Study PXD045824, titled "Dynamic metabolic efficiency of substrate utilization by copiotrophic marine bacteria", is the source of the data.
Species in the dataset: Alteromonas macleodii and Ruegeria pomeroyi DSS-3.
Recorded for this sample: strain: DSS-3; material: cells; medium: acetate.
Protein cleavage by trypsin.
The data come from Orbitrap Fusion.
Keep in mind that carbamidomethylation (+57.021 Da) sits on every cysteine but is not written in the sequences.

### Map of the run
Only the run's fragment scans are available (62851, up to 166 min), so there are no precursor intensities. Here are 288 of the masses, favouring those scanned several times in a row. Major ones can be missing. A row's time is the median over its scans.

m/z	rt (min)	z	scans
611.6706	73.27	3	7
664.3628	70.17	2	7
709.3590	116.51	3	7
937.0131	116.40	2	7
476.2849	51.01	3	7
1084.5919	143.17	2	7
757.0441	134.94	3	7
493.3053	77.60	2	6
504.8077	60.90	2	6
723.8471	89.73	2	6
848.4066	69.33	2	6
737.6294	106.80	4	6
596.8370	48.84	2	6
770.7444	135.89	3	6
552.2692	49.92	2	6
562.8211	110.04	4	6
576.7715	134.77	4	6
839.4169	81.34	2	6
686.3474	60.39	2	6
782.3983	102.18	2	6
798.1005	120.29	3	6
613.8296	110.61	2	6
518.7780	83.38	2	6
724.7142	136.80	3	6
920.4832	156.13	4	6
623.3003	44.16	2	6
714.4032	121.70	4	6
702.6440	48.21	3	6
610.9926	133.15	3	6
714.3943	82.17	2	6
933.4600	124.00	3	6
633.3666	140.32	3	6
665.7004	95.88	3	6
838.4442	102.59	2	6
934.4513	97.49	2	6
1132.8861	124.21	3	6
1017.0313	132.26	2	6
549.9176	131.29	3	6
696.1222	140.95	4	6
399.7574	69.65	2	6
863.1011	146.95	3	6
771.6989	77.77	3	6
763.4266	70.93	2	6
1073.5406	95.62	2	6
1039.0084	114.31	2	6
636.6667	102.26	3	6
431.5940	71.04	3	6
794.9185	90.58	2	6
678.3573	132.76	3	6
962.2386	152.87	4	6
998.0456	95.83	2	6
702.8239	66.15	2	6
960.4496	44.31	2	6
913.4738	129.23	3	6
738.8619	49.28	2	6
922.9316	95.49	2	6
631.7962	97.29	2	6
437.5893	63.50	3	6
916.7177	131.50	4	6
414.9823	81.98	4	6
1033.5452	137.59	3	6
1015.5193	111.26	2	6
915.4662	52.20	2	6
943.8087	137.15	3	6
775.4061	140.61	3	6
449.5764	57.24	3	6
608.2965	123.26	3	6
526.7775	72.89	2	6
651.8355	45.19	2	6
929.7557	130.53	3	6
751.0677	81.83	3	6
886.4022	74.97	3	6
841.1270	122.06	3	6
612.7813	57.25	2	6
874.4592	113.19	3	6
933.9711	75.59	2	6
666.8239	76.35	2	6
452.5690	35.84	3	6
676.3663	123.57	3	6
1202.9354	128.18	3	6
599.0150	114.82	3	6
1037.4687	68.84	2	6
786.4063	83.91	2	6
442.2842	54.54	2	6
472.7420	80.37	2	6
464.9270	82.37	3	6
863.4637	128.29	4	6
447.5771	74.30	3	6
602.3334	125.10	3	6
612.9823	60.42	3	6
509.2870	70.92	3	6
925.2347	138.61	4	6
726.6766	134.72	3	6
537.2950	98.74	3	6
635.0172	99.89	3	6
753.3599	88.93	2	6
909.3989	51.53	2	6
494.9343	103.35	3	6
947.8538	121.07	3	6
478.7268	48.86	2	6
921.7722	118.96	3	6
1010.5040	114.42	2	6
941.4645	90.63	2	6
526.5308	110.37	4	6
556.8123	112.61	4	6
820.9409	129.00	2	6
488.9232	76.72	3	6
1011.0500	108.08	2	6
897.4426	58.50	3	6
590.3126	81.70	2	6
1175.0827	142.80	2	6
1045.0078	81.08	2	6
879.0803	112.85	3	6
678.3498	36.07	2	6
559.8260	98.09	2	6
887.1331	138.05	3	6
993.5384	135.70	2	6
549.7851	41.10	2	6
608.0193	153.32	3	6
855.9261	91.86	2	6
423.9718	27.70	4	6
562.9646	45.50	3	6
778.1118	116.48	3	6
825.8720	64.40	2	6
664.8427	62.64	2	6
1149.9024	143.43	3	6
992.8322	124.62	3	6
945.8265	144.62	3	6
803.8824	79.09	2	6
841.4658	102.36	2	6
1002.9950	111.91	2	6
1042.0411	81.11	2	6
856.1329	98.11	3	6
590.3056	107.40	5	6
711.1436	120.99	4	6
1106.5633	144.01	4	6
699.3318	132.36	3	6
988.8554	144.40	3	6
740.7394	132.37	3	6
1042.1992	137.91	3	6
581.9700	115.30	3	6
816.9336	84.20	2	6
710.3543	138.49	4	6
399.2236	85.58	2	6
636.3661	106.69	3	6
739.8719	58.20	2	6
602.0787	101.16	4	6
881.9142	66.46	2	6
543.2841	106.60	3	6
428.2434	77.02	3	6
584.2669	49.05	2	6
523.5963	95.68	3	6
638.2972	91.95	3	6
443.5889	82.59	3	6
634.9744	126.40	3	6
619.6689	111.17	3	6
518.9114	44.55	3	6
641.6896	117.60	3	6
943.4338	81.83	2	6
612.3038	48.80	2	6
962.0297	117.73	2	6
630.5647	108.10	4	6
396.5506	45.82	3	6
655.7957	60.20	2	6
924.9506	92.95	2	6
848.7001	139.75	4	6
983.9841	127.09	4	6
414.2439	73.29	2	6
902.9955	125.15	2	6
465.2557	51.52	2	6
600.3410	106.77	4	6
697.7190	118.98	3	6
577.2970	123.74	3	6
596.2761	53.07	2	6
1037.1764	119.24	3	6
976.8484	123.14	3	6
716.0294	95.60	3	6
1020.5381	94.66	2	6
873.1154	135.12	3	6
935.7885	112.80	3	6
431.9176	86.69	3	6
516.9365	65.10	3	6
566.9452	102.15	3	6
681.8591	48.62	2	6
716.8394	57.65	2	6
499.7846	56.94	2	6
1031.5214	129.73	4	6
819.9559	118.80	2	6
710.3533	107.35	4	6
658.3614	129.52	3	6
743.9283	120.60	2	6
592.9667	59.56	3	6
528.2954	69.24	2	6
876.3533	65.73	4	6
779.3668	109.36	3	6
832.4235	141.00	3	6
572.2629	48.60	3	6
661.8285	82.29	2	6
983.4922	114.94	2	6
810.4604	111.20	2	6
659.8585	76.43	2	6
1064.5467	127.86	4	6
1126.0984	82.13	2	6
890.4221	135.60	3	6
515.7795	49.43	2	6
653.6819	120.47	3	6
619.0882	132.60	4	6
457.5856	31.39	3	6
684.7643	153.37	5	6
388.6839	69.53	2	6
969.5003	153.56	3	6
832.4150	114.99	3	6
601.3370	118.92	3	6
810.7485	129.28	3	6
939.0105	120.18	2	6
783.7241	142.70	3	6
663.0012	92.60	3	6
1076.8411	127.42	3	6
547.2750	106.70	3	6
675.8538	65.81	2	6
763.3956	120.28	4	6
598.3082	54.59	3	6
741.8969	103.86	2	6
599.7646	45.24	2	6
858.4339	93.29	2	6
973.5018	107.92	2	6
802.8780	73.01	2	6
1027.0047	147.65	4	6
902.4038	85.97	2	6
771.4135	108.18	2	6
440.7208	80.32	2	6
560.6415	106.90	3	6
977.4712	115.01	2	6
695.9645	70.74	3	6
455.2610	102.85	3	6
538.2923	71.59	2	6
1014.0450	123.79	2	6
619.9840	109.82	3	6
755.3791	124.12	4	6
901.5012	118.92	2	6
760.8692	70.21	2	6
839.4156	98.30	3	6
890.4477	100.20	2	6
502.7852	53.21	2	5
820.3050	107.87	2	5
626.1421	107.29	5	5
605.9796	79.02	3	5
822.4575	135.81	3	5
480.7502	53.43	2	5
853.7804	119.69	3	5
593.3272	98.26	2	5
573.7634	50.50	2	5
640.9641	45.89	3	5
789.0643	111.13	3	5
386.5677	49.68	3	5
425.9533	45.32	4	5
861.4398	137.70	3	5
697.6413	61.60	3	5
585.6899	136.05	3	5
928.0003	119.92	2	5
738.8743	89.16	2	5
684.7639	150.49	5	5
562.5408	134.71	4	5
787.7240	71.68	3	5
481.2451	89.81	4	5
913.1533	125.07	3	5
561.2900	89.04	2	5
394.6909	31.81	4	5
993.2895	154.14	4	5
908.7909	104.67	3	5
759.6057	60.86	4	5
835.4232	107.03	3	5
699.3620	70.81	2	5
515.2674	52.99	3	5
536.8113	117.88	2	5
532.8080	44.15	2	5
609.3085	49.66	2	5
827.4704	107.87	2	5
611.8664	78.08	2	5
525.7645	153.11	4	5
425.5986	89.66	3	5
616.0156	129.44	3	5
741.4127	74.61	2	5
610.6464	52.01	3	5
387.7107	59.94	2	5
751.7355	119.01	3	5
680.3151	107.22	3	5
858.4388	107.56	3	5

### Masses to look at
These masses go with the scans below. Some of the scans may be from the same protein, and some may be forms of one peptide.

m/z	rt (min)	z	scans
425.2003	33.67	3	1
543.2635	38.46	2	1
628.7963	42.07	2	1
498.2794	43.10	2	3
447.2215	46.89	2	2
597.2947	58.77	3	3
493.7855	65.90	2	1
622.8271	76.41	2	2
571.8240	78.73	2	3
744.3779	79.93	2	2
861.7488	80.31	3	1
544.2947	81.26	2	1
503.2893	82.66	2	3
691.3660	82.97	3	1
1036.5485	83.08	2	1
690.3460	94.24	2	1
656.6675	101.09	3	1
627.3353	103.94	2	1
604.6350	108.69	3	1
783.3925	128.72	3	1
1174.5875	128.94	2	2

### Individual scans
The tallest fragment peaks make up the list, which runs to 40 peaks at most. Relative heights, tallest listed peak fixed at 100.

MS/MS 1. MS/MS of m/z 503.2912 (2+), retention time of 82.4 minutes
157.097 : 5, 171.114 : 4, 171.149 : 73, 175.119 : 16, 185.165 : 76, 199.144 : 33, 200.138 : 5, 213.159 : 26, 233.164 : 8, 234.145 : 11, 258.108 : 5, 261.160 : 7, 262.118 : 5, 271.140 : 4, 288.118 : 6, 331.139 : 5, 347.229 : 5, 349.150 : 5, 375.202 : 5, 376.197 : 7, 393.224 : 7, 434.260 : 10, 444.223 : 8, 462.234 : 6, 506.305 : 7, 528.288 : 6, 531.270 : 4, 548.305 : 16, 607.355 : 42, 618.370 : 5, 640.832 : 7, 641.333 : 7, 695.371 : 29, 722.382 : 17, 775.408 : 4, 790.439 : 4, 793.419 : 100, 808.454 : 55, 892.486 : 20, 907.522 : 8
Sequence: IVADTLFAR (0.99)
From: Transcriptional regulator, GntR family (SPO1553, Q5LT61)
Fragment matches: 175.119 y1, 393.224 y3, 506.305 y4, 607.355 y5, 722.382 y6, 793.419 y7, 892.486 y8, 213.159 b2, 376.197 y3-NH3, 775.408 y7-H2O, 185.165 a2, 171.114 internal VA, 233.164 internal LF-CO, 261.160 internal LF, 288.118 internal ADT
Apparently also in the isolation window: VVLFNSLSK/2 at m/z 503.80, with 199.144 b2, 234.145 y2, 347.229 y3, 434.260 y4, 548.305 y5, 695.371 y6, 808.454 y7, 907.522 y8

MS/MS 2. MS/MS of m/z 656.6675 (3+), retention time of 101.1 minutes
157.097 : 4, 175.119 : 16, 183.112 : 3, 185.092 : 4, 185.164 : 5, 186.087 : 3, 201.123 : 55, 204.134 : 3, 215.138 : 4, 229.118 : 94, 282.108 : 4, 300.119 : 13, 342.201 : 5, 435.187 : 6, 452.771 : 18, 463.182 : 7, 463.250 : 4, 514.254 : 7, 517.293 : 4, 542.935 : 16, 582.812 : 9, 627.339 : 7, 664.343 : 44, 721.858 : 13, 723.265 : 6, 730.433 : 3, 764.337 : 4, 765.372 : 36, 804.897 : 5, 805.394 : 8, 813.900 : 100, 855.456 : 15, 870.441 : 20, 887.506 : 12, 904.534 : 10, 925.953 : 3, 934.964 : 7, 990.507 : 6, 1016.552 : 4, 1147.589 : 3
Sequence: VELPSDYMEPYIVTRR (0.99)
From: Palmitoyl-protein thioesterase ABHD10, mitochondrial (SPO1285, Q5LTX5)
Fragment matches: 175.119 y1, 904.534 y7, 452.771 y7++, 517.293 y8++, 582.812 y9++, 664.343 y10++, 721.858 y11++, 765.372 y12++, 813.900 y13++, 542.935 y13+++, 870.441 y14++, 934.964 y15++, 229.118 b2, 342.201 b3, 887.506 y7-NH3, 1016.552 y8-NH3, 1147.589 y9-NH3, 804.897 y13-H2O++, 805.394 y13-NH3++, 925.953 y15-H2O++, 201.123 a2, 157.097 internal PS-CO, 185.092 internal PS, 282.108 internal PSD-H2O, 300.119 internal PSD, 463.182 internal PSDY, 723.265 internal PSDYME

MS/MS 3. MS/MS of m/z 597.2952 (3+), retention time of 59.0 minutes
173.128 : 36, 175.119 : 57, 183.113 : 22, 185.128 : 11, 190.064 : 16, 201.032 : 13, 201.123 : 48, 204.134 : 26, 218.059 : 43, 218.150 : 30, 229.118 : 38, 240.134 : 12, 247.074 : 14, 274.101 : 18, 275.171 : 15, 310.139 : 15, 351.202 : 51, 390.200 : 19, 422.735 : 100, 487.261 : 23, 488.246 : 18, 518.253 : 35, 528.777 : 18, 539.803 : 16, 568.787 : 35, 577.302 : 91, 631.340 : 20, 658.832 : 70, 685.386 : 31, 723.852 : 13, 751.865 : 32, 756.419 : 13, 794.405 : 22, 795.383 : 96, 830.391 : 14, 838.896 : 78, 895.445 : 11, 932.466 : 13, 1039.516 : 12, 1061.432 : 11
Sequence: ISSGEYPPDSRLPSER (0.99)
From: Transcriptional regulator, GntR family (SPO1553, Q5LT61)
Fragment matches: 175.119 y1, 488.246 y4, 422.735 y7++, 528.777 y9++, 577.302 y10++, 658.832 y11++, 751.865 y13++, 795.383 y14++, 838.896 y15++, 201.123 b2, 1039.516 y9-NH3, 568.787 y10-NH3++, 830.391 y15-NH3++, 183.113 b2-H2O, 173.128 a2, 274.101 internal SGE, 310.139 internal PPD

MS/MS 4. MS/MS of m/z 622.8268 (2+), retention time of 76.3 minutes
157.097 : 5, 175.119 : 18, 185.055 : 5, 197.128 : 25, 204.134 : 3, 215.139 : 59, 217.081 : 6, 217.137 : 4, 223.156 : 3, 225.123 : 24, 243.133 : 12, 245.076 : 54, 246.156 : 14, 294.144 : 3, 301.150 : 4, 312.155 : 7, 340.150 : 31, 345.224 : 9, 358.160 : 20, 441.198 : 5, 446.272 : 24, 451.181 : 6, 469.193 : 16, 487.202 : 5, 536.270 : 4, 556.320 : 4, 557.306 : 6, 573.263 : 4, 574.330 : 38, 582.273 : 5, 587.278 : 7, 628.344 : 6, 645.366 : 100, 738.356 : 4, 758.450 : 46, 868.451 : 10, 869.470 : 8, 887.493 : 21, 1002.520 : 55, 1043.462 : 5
Sequence: ELDELAQTVAR (0.99)
From: Transcriptional regulator, GntR family (SPO1553, Q5LT61)
Fragment matches: 175.119 y1, 246.156 y2, 345.224 y3, 446.272 y4, 574.330 y5, 645.366 y6, 758.450 y7, 887.493 y8, 1002.520 y9, 243.133 b2, 358.160 b3, 487.202 b4, 556.320 y5-H2O, 557.306 y5-NH3, 628.344 y6-NH3, 225.123 b2-H2O, 340.150 b3-H2O, 469.193 b4-H2O, 582.273 b5-H2O, 215.139 a2, 217.081 internal DE-CO, 245.076 internal DE, 301.150 internal AQT

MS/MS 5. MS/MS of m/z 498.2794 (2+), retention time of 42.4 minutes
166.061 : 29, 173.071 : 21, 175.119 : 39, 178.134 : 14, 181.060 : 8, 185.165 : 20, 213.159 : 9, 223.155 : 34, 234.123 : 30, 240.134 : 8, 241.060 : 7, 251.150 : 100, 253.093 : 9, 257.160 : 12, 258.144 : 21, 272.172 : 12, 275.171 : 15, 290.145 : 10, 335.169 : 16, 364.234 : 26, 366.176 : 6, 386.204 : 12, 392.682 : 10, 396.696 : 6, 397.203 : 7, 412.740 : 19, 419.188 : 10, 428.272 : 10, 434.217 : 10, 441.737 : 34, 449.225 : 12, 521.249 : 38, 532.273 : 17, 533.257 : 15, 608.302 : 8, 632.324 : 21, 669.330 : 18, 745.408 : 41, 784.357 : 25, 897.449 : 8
Sequence: LHLVEEQK (0.99)
From: Transcriptional regulator, GntR family (SPO1553, Q5LT61)
Fragment matches: 275.171 y2, 533.257 y4, 632.324 y5, 745.408 y6, 441.737 y7++, 251.150 b2, 364.234 b3, 257.160 y2-H2O, 258.144 y2-NH3, 386.204 y3-H2O, 223.155 a2
Apparently also in the isolation window: VLDHIEDR/2 at m/z 498.76, with 175.119 y1, 213.159 b2, 290.145 y2, 419.188 y3, 532.273 y4, 669.330 y5, 784.357 y6

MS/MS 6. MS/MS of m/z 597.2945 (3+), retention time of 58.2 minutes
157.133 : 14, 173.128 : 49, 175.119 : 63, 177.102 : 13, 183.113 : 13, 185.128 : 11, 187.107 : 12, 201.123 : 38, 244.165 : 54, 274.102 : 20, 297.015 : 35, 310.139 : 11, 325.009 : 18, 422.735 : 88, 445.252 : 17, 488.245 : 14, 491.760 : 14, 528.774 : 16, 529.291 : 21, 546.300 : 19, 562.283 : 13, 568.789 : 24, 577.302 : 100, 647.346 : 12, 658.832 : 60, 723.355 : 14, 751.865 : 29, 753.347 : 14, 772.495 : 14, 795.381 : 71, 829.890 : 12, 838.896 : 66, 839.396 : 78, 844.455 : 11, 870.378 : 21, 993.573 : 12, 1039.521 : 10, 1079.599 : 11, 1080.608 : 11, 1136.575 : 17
Same precursor as scan 3. The peaks in common include that scan's y4, y7++, y9++, y10++, y11++, y13++, y14++ and y15++.
Sequence: ISSGEYPPDSRLPSER (0.99)
From: Transcriptional regulator, GntR family (SPO1553, Q5LT61)
Fragment matches: 175.119 y1, 488.245 y4, 844.455 y7, 422.735 y7++, 528.774 y9++, 577.302 y10++, 658.832 y11++, 723.355 y12++, 751.865 y13++, 795.381 y14++, 838.896 y15++, 201.123 b2, 1039.521 y9-NH3, 1136.575 y10-NH3, 568.789 y10-NH3++, 829.890 y15-H2O++, 183.113 b2-H2O, 173.128 a2, 274.102 internal SGE, 310.139 internal PPD, 839.396 y15++ 13C

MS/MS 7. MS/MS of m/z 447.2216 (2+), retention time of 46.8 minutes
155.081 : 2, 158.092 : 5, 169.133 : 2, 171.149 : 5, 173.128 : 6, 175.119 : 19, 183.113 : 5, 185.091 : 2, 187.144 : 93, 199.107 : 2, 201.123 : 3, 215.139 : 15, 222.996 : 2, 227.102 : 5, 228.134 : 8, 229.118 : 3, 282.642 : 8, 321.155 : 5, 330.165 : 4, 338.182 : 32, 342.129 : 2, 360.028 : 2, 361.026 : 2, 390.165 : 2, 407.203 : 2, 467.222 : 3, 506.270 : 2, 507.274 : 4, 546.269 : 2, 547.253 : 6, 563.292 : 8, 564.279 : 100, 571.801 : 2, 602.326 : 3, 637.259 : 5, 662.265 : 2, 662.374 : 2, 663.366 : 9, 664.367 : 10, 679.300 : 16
Sequence: TLDPEYR (0.99)
From: Amidohydrolase family protein (SPO2811, Q5LPN7)
Fragment matches: 175.119 y1, 338.182 y2, 467.222 y3, 564.279 y4, 282.642 y4++, 679.300 y5, 215.139 b2, 330.165 b3, 158.092 y1-NH3, 321.155 y2-NH3, 546.269 y4-H2O, 547.253 y4-NH3, 187.144 a2, 199.107 internal PE-CO, 201.123 internal LD-CO, 227.102 internal PE, 229.118 internal LD, 342.129 internal DPE, 390.165 internal PEY

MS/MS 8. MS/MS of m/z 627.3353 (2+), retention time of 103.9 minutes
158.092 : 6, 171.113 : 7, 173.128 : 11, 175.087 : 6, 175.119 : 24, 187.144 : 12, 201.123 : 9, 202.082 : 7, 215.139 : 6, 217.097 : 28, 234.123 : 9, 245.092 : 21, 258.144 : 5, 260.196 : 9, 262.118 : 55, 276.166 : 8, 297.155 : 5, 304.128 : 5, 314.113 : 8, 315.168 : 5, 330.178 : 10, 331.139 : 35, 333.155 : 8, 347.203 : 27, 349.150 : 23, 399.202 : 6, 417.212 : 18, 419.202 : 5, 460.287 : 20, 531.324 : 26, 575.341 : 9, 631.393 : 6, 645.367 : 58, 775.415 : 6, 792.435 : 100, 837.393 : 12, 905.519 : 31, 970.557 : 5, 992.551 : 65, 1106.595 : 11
Sequence: FNSLFNAIATR (0.99)
From: Transcriptional regulator, GntR family (SPO1553, Q5LT61)
Fragment matches: 175.119 y1, 276.166 y2, 347.203 y3, 460.287 y4, 531.324 y5, 645.367 y6, 792.435 y7, 905.519 y8, 992.551 y9, 1106.595 y10, 262.118 b2, 349.150 b3, 158.092 y1-NH3, 330.178 y3-NH3, 775.415 y7-NH3, 245.092 b2-NH3, 331.139 b3-H2O, 234.123 a2, 173.128 internal SL-CO, 201.123 internal SL, 202.082 internal NS, 297.155 internal NSL-H2O, 315.168 internal NSL, 333.155 internal FNA

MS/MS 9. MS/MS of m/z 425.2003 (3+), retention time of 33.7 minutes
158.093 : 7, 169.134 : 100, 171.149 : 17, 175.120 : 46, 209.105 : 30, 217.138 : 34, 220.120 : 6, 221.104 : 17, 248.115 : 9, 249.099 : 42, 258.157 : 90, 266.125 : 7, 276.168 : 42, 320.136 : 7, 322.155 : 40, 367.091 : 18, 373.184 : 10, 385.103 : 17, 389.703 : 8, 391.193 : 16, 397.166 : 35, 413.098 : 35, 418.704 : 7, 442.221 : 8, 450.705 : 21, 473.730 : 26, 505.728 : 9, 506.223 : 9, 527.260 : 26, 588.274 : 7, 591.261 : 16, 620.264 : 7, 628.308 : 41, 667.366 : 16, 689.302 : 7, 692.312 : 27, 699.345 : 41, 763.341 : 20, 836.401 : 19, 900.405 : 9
Sequence: LMQHATGPDM[Oxidation]R picked at isotope +1 (0.99)
From: Palmitoyl-protein thioesterase ABHD10, mitochondrial (SPO1285, Q5LTX5)
Fragment matches: 175.120 y1, 322.155 y2, 591.261 y5, 692.312 y6, 763.341 y7, 900.405 y8, 450.705 y8++, 373.184 b3, 836.401 b8, 418.704 b8++, 158.093 y1-NH3, 258.157 y2-CH4SO, 527.260 y5-CH4SO, 628.308 y6-CH4SO, 699.345 y7-CH4SO, 505.728 y9-H2O++, 506.223 y9-NH3++, 217.138 a2, 397.166 internal MQH

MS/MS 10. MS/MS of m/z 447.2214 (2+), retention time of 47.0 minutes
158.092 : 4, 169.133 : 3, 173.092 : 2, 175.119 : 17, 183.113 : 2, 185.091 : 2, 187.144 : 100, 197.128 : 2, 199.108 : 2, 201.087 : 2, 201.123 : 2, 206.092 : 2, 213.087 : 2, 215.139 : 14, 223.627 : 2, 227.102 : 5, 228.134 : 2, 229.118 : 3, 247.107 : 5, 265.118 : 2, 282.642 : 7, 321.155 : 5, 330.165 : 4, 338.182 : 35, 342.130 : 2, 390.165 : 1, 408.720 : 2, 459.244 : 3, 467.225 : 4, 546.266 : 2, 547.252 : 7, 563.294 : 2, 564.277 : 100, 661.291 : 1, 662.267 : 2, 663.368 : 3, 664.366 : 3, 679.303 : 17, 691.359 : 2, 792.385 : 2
The same precursor as scan 7 and at about the same time. Recurring here: that scan's b2, b3, y1, y2, y3, y4, y4++ and y5.
Sequence: TLDPEYR (0.99)
From: Amidohydrolase family protein (SPO2811, Q5LPN7)
Fragment matches: 175.119 y1, 338.182 y2, 467.225 y3, 564.277 y4, 282.642 y4++, 679.303 y5, 792.385 y6, 215.139 b2, 330.165 b3, 158.092 y1-NH3, 321.155 y2-NH3, 546.266 y4-H2O, 547.252 y4-NH3, 661.291 y5-H2O, 197.128 b2-H2O, 187.144 a2, 185.091 internal DP-CO, 199.108 internal PE-CO, 201.123 internal LD-CO, 213.087 internal DP, 227.102 internal PE, 229.118 internal LD, 342.130 internal DPE, 390.165 internal PEY

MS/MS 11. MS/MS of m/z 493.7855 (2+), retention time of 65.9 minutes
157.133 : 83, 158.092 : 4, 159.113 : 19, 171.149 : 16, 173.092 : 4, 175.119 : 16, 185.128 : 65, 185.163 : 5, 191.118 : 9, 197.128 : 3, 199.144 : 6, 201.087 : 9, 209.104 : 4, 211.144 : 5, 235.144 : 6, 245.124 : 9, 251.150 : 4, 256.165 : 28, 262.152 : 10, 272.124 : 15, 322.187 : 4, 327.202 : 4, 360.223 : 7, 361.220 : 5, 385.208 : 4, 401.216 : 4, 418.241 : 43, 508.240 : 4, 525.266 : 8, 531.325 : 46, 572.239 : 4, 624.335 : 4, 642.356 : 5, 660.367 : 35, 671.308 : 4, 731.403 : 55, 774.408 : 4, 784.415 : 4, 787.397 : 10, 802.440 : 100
Sequence: ALAAELGVSR (0.99)
From: Transcriptional regulator, GntR family (SPO1553, Q5LT61)
Fragment matches: 175.119 y1, 262.152 y2, 361.220 y3, 418.241 y4, 531.325 y5, 660.367 y6, 731.403 y7, 802.440 y8, 185.128 b2, 256.165 b3, 327.202 b4, 158.092 y1-NH3, 245.124 y2-NH3, 401.216 y4-NH3, 642.356 y6-H2O, 157.133 a2, 173.092 internal AE-CO, 201.087 internal AE, 272.124 internal AAE, 385.208 internal LAAE

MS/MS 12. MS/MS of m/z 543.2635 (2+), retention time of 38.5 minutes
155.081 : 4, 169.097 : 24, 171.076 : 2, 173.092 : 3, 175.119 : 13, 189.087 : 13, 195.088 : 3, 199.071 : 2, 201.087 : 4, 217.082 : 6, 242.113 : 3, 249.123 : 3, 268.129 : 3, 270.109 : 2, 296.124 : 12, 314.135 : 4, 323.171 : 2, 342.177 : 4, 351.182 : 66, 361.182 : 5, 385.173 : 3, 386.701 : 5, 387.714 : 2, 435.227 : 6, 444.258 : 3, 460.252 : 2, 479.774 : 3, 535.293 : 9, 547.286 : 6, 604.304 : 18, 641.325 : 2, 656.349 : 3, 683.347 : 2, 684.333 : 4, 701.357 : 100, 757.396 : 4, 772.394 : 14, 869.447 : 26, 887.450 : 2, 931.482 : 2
Sequence: DTPAPGSVGER (0.99)
From: Transcriptional regulator, GntR family (SPO1553, Q5LT61)
Fragment matches: 175.119 y1, 361.182 y3, 460.252 y4, 547.286 y5, 604.304 y6, 701.357 y7, 351.182 y7++, 772.394 y8, 386.701 y8++, 869.447 y9, 435.227 y9++, 217.082 b2, 314.135 b3, 385.173 b4, 683.347 y7-H2O, 684.333 y7-NH3, 342.177 y7-H2O++, 199.071 b2-H2O, 296.124 b3-H2O, 189.087 a2, 155.081 internal PG, 169.097 internal PA, 242.113 internal PGS, 323.171 internal PAPG

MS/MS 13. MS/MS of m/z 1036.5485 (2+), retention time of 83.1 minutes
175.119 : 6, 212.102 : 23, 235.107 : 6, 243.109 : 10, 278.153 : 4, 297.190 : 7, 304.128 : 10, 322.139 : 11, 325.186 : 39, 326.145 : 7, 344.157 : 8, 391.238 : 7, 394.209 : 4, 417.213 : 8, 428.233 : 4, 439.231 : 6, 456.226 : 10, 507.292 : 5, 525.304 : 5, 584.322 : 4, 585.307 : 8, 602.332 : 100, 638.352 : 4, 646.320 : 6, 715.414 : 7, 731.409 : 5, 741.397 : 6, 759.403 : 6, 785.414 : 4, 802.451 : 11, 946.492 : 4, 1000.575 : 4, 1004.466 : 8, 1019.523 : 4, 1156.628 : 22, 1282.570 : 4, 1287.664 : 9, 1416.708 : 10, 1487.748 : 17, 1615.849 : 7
Sequence: NQTLKAEMPIGQSIGETVR (0.90)
From: Transcriptional regulator, GntR family (SPO1553, Q5LT61)
Fragment matches: 175.119 y1, 946.492 y9, 1156.628 y11, 1287.664 y12, 1416.708 y13, 1487.748 y14, 1615.849 y15, 243.109 b2, 344.157 b3, 785.414 b7, 326.145 b3-H2O, 439.231 b4-H2O

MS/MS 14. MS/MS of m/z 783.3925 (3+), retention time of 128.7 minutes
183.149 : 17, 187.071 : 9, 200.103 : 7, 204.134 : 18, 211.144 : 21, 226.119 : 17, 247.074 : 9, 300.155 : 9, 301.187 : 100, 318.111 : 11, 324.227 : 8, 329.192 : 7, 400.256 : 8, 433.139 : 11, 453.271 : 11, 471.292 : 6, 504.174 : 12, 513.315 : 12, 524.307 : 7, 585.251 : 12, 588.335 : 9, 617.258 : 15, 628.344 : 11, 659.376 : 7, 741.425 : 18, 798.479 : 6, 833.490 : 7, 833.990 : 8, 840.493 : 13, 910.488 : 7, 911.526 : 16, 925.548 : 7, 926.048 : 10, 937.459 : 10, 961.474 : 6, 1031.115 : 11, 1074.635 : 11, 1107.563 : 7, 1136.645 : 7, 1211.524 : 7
Sequence: ADMDALPIIEATGLDYASTVPGK (0.99)
From: Amidohydrolase family protein (SPO2811, Q5LPN7)
Fragment matches: 204.134 y2, 301.187 y3, 400.256 y4, 588.335 y6, 659.376 y7, 937.459 y9, 1107.563 y11, 187.071 b2, 318.111 b3, 433.139 b4, 504.174 b5, 617.258 b6, 183.149 internal LP-CO, 211.144 internal LP, 247.074 internal DM, 300.155 internal DAL, 324.227 internal LPI, 453.271 internal PIIE, 524.307 internal PIIEA
Apparently also in the isolation window: WVDPEPDGSLDPQAVLDAIGPR/3 at m/z 783.06, with 329.192 y3, 513.315 y5, 628.344 y6, 741.425 y7, 840.493 y8, 911.526 y9, 1136.645 y11, 1211.524 b11

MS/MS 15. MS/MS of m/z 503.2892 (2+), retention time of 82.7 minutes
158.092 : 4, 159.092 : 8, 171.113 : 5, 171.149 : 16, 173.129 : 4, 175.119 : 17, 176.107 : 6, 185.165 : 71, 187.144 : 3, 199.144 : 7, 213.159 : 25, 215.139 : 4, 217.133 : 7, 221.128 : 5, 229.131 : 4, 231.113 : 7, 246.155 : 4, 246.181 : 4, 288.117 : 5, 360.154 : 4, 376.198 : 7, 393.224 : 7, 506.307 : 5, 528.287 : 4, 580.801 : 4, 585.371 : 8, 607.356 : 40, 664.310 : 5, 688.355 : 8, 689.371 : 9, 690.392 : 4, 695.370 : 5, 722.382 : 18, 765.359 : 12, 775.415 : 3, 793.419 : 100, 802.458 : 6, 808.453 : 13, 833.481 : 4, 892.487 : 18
The same precursor as scan 1 and at about the same time. The peaks in common include scan 1's b2, y1, y3, y4, y5, y6, y7 and y8.
Sequence: IVADTLFAR (0.99)
From: Transcriptional regulator, GntR family (SPO1553, Q5LT61)
Fragment matches: 175.119 y1, 246.155 y2, 393.224 y3, 506.307 y4, 607.356 y5, 722.382 y6, 793.419 y7, 892.487 y8, 213.159 b2, 158.092 y1-NH3, 229.131 y2-NH3, 376.198 y3-NH3, 775.415 y7-H2O, 185.165 a2, 171.113 internal VA, 187.144 internal TL-CO, 215.139 internal TL, 288.117 internal ADT

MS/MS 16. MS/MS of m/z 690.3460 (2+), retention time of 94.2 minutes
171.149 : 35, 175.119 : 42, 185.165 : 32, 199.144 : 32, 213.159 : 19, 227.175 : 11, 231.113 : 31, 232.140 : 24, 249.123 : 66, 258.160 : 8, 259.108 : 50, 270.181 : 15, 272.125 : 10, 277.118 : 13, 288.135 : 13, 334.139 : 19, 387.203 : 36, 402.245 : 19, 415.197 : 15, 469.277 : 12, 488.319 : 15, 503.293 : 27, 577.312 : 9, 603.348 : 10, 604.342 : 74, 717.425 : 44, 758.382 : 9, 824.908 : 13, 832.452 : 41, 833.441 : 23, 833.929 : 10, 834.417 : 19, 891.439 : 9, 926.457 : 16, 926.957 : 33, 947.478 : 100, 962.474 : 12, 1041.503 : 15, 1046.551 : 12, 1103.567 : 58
Sequence: EFGVDDITTGIGR (0.99)
From: Amidohydrolase family protein (SPO2811, Q5LPN7)
Fragment matches: 175.119 y1, 232.140 y2, 402.245 y4, 503.293 y5, 604.342 y6, 717.425 y7, 832.452 y8, 947.478 y9, 1046.551 y10, 1103.567 y11, 277.118 b2, 334.139 b3, 259.108 b2-H2O, 415.197 b4-H2O, 249.123 a2, 272.125 internal GVD

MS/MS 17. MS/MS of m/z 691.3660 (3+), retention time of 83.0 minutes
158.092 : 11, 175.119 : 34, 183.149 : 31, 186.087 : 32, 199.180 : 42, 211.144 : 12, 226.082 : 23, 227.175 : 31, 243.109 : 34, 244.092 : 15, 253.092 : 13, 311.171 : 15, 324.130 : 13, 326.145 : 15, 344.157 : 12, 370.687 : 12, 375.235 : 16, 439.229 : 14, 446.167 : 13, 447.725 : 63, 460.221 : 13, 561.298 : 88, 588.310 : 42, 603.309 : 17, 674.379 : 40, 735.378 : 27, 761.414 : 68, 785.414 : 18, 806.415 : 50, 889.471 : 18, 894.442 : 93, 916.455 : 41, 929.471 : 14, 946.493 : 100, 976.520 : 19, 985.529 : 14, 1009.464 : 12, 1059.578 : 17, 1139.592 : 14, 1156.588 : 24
Same neutral mass as scan 13, at another charge and at about the same time. Recurring here: scan 13's b2, b3, b7, y1 and y9.
Sequence: NQTLKAEMPIGQSIGETVR (0.99)
From: Transcriptional regulator, GntR family (SPO1553, Q5LT61)
Fragment matches: 175.119 y1, 375.235 y3, 561.298 y5, 674.379 y6, 761.414 y7, 889.471 y8, 946.493 y9, 1059.578 y10, 243.109 b2, 344.157 b3, 785.414 b7, 916.455 b8, 158.092 y1-NH3, 929.471 y9-NH3, 735.378 y14-H2O++, 226.082 b2-NH3, 326.145 b3-H2O, 439.229 b4-H2O, 183.149 internal PI-CO, 186.087 internal GQ, 211.144 internal PI, 460.221 internal KAEM

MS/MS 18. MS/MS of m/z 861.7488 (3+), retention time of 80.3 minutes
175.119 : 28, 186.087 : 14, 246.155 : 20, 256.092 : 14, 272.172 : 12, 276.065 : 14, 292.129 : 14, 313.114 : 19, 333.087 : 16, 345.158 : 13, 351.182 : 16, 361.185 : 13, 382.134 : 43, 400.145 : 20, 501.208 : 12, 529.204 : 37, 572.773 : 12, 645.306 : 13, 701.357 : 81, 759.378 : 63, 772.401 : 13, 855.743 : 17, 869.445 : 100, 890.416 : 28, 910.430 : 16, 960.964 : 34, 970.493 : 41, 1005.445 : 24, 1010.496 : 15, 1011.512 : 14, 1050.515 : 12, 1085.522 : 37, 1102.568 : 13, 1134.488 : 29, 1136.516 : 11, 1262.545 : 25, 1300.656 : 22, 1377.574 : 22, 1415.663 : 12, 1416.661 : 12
Compared with scan 12, this peptide measures about 1497.71 Da heavier. Shared peaks include that scan's y1, y3, y7, y7++, y8 and y9.
Sequence: QGSGSFVTYQLDSKDTPAPGSVGER (0.99)
From: Transcriptional regulator, GntR family (SPO1553, Q5LT61)
Fragment matches: 175.119 y1, 361.185 y3, 701.357 y7, 351.182 y7++, 772.401 y8, 869.445 y9, 970.493 y10, 1085.522 y11, 1300.656 y13, 1415.663 y14, 910.430 y17++, 960.964 y18++, 1010.496 y19++, 186.087 b2, 256.092 b3-NH3, 313.114 b4-NH3, 400.145 b5-NH3, 645.306 b7-H2O, 855.743 parent-H2O+++, 292.129 internal YQ, 1416.661 y14 13C

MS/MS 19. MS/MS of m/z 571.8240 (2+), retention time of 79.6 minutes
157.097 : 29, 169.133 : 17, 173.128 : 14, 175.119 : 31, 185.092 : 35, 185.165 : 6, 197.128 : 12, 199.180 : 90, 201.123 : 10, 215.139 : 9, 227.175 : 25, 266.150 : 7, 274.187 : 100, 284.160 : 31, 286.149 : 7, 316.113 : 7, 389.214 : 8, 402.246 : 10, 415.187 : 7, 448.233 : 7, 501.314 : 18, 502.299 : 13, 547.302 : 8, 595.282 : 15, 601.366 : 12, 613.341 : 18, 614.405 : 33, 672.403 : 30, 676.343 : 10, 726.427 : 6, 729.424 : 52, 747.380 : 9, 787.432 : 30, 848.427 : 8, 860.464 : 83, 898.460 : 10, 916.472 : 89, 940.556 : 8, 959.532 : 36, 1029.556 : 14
Sequence: IIEDAVIDVR (0.99)
From: Palmitoyl-protein thioesterase ABHD10, mitochondrial (SPO1285, Q5LTX5)
Fragment matches: 175.119 y1, 274.187 y2, 389.214 y3, 502.299 y4, 601.366 y5, 672.403 y6, 787.432 y7, 916.472 y8, 1029.556 y9, 227.175 b2, 898.460 y8-H2O, 199.180 a2, 316.113 internal EDA
Apparently also in the isolation window: SPVMDIVVQR/2 at m/z 572.31, with 185.092 b2, 284.160 b3, 402.246 y3, 501.314 y4, 729.424 y6, 860.464 y7, 959.532 y8

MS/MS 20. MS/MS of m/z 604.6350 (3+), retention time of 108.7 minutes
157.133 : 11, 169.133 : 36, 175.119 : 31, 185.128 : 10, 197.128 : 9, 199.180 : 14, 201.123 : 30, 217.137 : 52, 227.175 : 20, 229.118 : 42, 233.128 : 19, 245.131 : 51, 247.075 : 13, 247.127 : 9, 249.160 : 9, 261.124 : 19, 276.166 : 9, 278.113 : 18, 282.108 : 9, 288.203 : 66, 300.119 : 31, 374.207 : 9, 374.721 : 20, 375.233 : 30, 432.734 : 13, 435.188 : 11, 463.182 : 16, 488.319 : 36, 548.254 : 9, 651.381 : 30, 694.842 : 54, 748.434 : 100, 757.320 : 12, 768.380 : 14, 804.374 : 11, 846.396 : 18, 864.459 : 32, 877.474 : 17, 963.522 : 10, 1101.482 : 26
Against scan 2, this peptide measures about 156.10 Da lighter. Shared peaks include that scan's b2 and y1. Shifted by that mass, divided by the ion's charge: scan 2's y7 to 748.434 (y6 here), y7++ to 374.721 (y6++ here).
Sequence: VELPSDYMEPYIVTR (0.99)
From: Palmitoyl-protein thioesterase ABHD10, mitochondrial (SPO1285, Q5LTX5)
Fragment matches: 175.119 y1, 276.166 y2, 375.233 y3, 488.319 y4, 651.381 y5, 748.434 y6, 374.721 y6++, 877.474 y7, 229.118 b2, 804.374 b7, 201.123 a2, 282.108 internal PSD-H2O, 300.119 internal PSD, 374.207 internal PYI, 463.182 internal PSDY

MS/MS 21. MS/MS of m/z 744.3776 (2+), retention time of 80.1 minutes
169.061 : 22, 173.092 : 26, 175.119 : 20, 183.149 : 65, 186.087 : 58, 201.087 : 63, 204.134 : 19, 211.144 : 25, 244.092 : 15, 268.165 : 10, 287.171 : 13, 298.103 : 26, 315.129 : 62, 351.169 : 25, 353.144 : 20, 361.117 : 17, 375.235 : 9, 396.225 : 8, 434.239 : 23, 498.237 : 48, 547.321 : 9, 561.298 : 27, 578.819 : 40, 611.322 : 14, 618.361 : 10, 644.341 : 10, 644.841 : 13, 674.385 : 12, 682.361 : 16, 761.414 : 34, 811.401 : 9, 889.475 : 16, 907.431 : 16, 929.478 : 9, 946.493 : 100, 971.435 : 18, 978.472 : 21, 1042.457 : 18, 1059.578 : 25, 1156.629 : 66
Against scan 17, the neutral mass is about 584.34 Da lighter. Recurring here: scan 17's y1, y3, y5, y6, y7, y8, y9 and y10.
Sequence: AEMPIGQSIGETVR (0.99)
From: Transcriptional regulator, GntR family (SPO1553, Q5LT61)
Fragment matches: 175.119 y1, 375.235 y3, 561.298 y5, 674.385 y6, 761.414 y7, 889.475 y8, 946.493 y9, 1059.578 y10, 1156.629 y11, 578.819 y11++, 644.341 y12++, 201.087 b2, 173.092 a2, 183.149 internal PI-CO, 211.144 internal PI, 268.165 internal PIG, 396.225 internal PIGQ, 644.841 y12++ 13C
Apparently also in the isolation window: ANEMACEAIFM[Oxidation]GK/2 at m/z 744.32, with 186.087 b2, 204.134 y2, 315.129 b3, 351.169 y3, 498.237 y4, 611.322 y5, 682.361 y6, 811.401 y7, 971.435 y8

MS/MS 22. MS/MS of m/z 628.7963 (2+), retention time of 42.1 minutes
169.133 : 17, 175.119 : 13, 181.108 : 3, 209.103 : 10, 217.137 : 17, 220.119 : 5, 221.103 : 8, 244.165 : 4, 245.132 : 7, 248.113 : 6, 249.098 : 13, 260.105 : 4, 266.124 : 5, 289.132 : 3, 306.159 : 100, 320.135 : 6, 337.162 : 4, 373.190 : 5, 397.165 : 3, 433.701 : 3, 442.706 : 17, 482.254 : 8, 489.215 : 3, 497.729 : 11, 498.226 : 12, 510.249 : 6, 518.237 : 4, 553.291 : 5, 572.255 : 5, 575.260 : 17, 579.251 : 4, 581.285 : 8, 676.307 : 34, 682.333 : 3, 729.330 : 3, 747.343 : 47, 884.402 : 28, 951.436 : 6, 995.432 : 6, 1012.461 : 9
Sequence: LMQHATGPDMR (0.99)
From: Palmitoyl-protein thioesterase ABHD10, mitochondrial (SPO1285, Q5LTX5)
Fragment matches: 175.119 y1, 306.159 y2, 518.237 y4, 575.260 y5, 676.307 y6, 747.343 y7, 884.402 y8, 442.706 y8++, 1012.461 y9, 572.255 y10++, 245.132 b2, 373.190 b3, 510.249 b4, 581.285 b5, 682.333 b6, 951.436 b9, 289.132 y2-NH3, 729.330 y7-H2O, 433.701 y8-H2O++, 995.432 y9-NH3, 497.729 y9-H2O++, 498.226 y9-NH3++, 217.137 a2, 482.254 a4, 553.291 a5, 181.108 internal HA-CO, 209.103 internal HA, 260.105 internal MQ, 266.124 internal QH, 337.162 internal QHA, 397.165 internal MQH

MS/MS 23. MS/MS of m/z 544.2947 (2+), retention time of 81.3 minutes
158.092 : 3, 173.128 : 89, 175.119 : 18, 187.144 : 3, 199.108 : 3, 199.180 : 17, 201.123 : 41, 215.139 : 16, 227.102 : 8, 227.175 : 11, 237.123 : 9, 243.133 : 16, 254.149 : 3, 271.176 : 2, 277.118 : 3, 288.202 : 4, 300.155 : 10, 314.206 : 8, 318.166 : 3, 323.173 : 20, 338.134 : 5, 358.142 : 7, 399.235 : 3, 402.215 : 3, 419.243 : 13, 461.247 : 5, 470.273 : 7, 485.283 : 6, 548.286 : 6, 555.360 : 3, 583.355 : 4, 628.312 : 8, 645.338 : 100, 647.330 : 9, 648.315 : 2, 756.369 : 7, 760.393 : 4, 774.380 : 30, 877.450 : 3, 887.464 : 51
Sequence: SIIEPEMIR (0.99)
From: Transcriptional regulator, GntR family (SPO1553, Q5LT61)
Fragment matches: 175.119 y1, 288.202 y2, 419.243 y3, 548.286 y4, 645.338 y5, 323.173 y5++, 774.380 y6, 887.464 y7, 201.123 b2, 314.206 b3, 158.092 y1-NH3, 271.176 y2-NH3, 402.215 y3-NH3, 628.312 y5-NH3, 756.369 y6-H2O, 173.128 a2, 199.108 internal EP-CO, 199.180 internal II-CO, 215.139 internal IE-CO, 227.102 internal EP, 227.175 internal II, 243.133 internal IE, 358.142 internal PEM
Apparently also in the isolation window: RIEALTGQAAFDHLSQEGAR/4 at m/z 543.28, with 399.235 b3, 470.273 b4, 583.355 b5, 760.393 y7

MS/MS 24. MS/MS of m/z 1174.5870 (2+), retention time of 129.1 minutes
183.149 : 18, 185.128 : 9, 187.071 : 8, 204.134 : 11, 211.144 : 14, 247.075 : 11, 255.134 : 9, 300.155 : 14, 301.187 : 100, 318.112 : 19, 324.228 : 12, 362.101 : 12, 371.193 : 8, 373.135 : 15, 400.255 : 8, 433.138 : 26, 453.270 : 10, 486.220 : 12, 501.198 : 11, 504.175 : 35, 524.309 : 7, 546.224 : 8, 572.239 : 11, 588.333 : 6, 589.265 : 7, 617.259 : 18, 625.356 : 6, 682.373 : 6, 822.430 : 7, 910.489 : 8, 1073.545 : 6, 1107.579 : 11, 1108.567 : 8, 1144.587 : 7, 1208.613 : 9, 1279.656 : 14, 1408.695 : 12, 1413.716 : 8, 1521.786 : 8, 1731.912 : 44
Same neutral mass as scan 14, at another charge and at about the same time. The peaks in common include scan 14's b3, b4, b5, b6, y2, y3, y4 and y6.
Sequence: ADMDALPIIEATGLDYASTVPGK (0.99)
From: Amidohydrolase family protein (SPO2811, Q5LPN7)
Fragment matches: 204.134 y2, 301.187 y3, 400.255 y4, 588.333 y6, 822.430 y8, 1208.613 y12, 1279.656 y13, 1408.695 y14, 1521.786 y15, 1731.912 y17, 187.071 b2, 318.112 b3, 433.138 b4, 504.175 b5, 617.259 b6, 589.265 a6, 183.149 internal LP-CO, 185.128 internal AL, 211.144 internal LP, 247.075 internal DM, 300.155 internal DAL, 324.228 internal LPI, 362.101 internal DMD, 453.270 internal PIIE, 524.309 internal PIIEA, 625.356 internal PIIEAT

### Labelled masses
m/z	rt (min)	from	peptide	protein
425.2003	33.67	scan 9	LMQHATGPDM[Oxidation]R picked at isotope +1	Palmitoyl-protein thioesterase ABHD10, mitochondrial (Q5LTX5)
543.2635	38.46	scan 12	DTPAPGSVGER	Transcriptional regulator, GntR family (Q5LT61)
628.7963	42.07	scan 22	LMQHATGPDMR	Palmitoyl-protein thioesterase ABHD10, mitochondrial (Q5LTX5)
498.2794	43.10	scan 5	LHLVEEQK	Transcriptional regulator, GntR family (Q5LT61)
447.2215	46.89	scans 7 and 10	TLDPEYR	Amidohydrolase family protein (Q5LPN7)
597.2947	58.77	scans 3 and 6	ISSGEYPPDSRLPSER	Transcriptional regulator, GntR family (Q5LT61)
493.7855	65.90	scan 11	ALAAELGVSR	Transcriptional regulator, GntR family (Q5LT61)
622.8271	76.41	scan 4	ELDELAQTVAR	Transcriptional regulator, GntR family (Q5LT61)
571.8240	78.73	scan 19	IIEDAVIDVR	Palmitoyl-protein thioesterase ABHD10, mitochondrial (Q5LTX5)
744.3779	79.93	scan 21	AEMPIGQSIGETVR	Transcriptional regulator, GntR family (Q5LT61)
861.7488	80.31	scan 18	QGSGSFVTYQLDSKDTPAPGSVGER	Transcriptional regulator, GntR family (Q5LT61)
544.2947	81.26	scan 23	SIIEPEMIR	Transcriptional regulator, GntR family (Q5LT61)
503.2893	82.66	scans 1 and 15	IVADTLFAR	Transcriptional regulator, GntR family (Q5LT61)
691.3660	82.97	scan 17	NQTLKAEMPIGQSIGETVR	Transcriptional regulator, GntR family (Q5LT61)
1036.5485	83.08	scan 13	NQTLKAEMPIGQSIGETVR	Transcriptional regulator, GntR family (Q5LT61)
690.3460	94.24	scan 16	EFGVDDITTGIGR	Amidohydrolase family protein (Q5LPN7)
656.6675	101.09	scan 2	VELPSDYMEPYIVTRR	Palmitoyl-protein thioesterase ABHD10, mitochondrial (Q5LTX5)
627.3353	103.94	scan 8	FNSLFNAIATR	Transcriptional regulator, GntR family (Q5LT61)
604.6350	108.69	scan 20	VELPSDYMEPYIVTR	Palmitoyl-protein thioesterase ABHD10, mitochondrial (Q5LTX5)
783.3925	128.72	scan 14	ADMDALPIIEATGLDYASTVPGK	Amidohydrolase family protein (Q5LPN7)
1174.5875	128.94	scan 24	ADMDALPIIEATGLDYASTVPGK	Amidohydrolase family protein (Q5LPN7)

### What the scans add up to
- Scans 1, 3, 4, 5, 6, 8, 11, 12, 13, 15, 17, 18, 21 and 23: 11 peptides of Transcriptional regulator, GntR family (SPO1553, Q5LT61). These scans cover residues 2-55, 75-99, 110-118, 128-138, 205-215 and 226-233 of its 239 residues.
- Scans 2, 9, 19, 20 and 22: 4 peptides of Palmitoyl-protein thioesterase ABHD10, mitochondrial (SPO1285, Q5LTX5). These scans cover residues 151-166, 206-216 and 235-244 of its 247 residues.
- Scans 7, 10, 14, 16 and 24: 3 peptides of Amidohydrolase family protein (SPO2811, Q5LPN7). These scans cover residues 44-56, 78-100 and 263-269 of its 388 residues.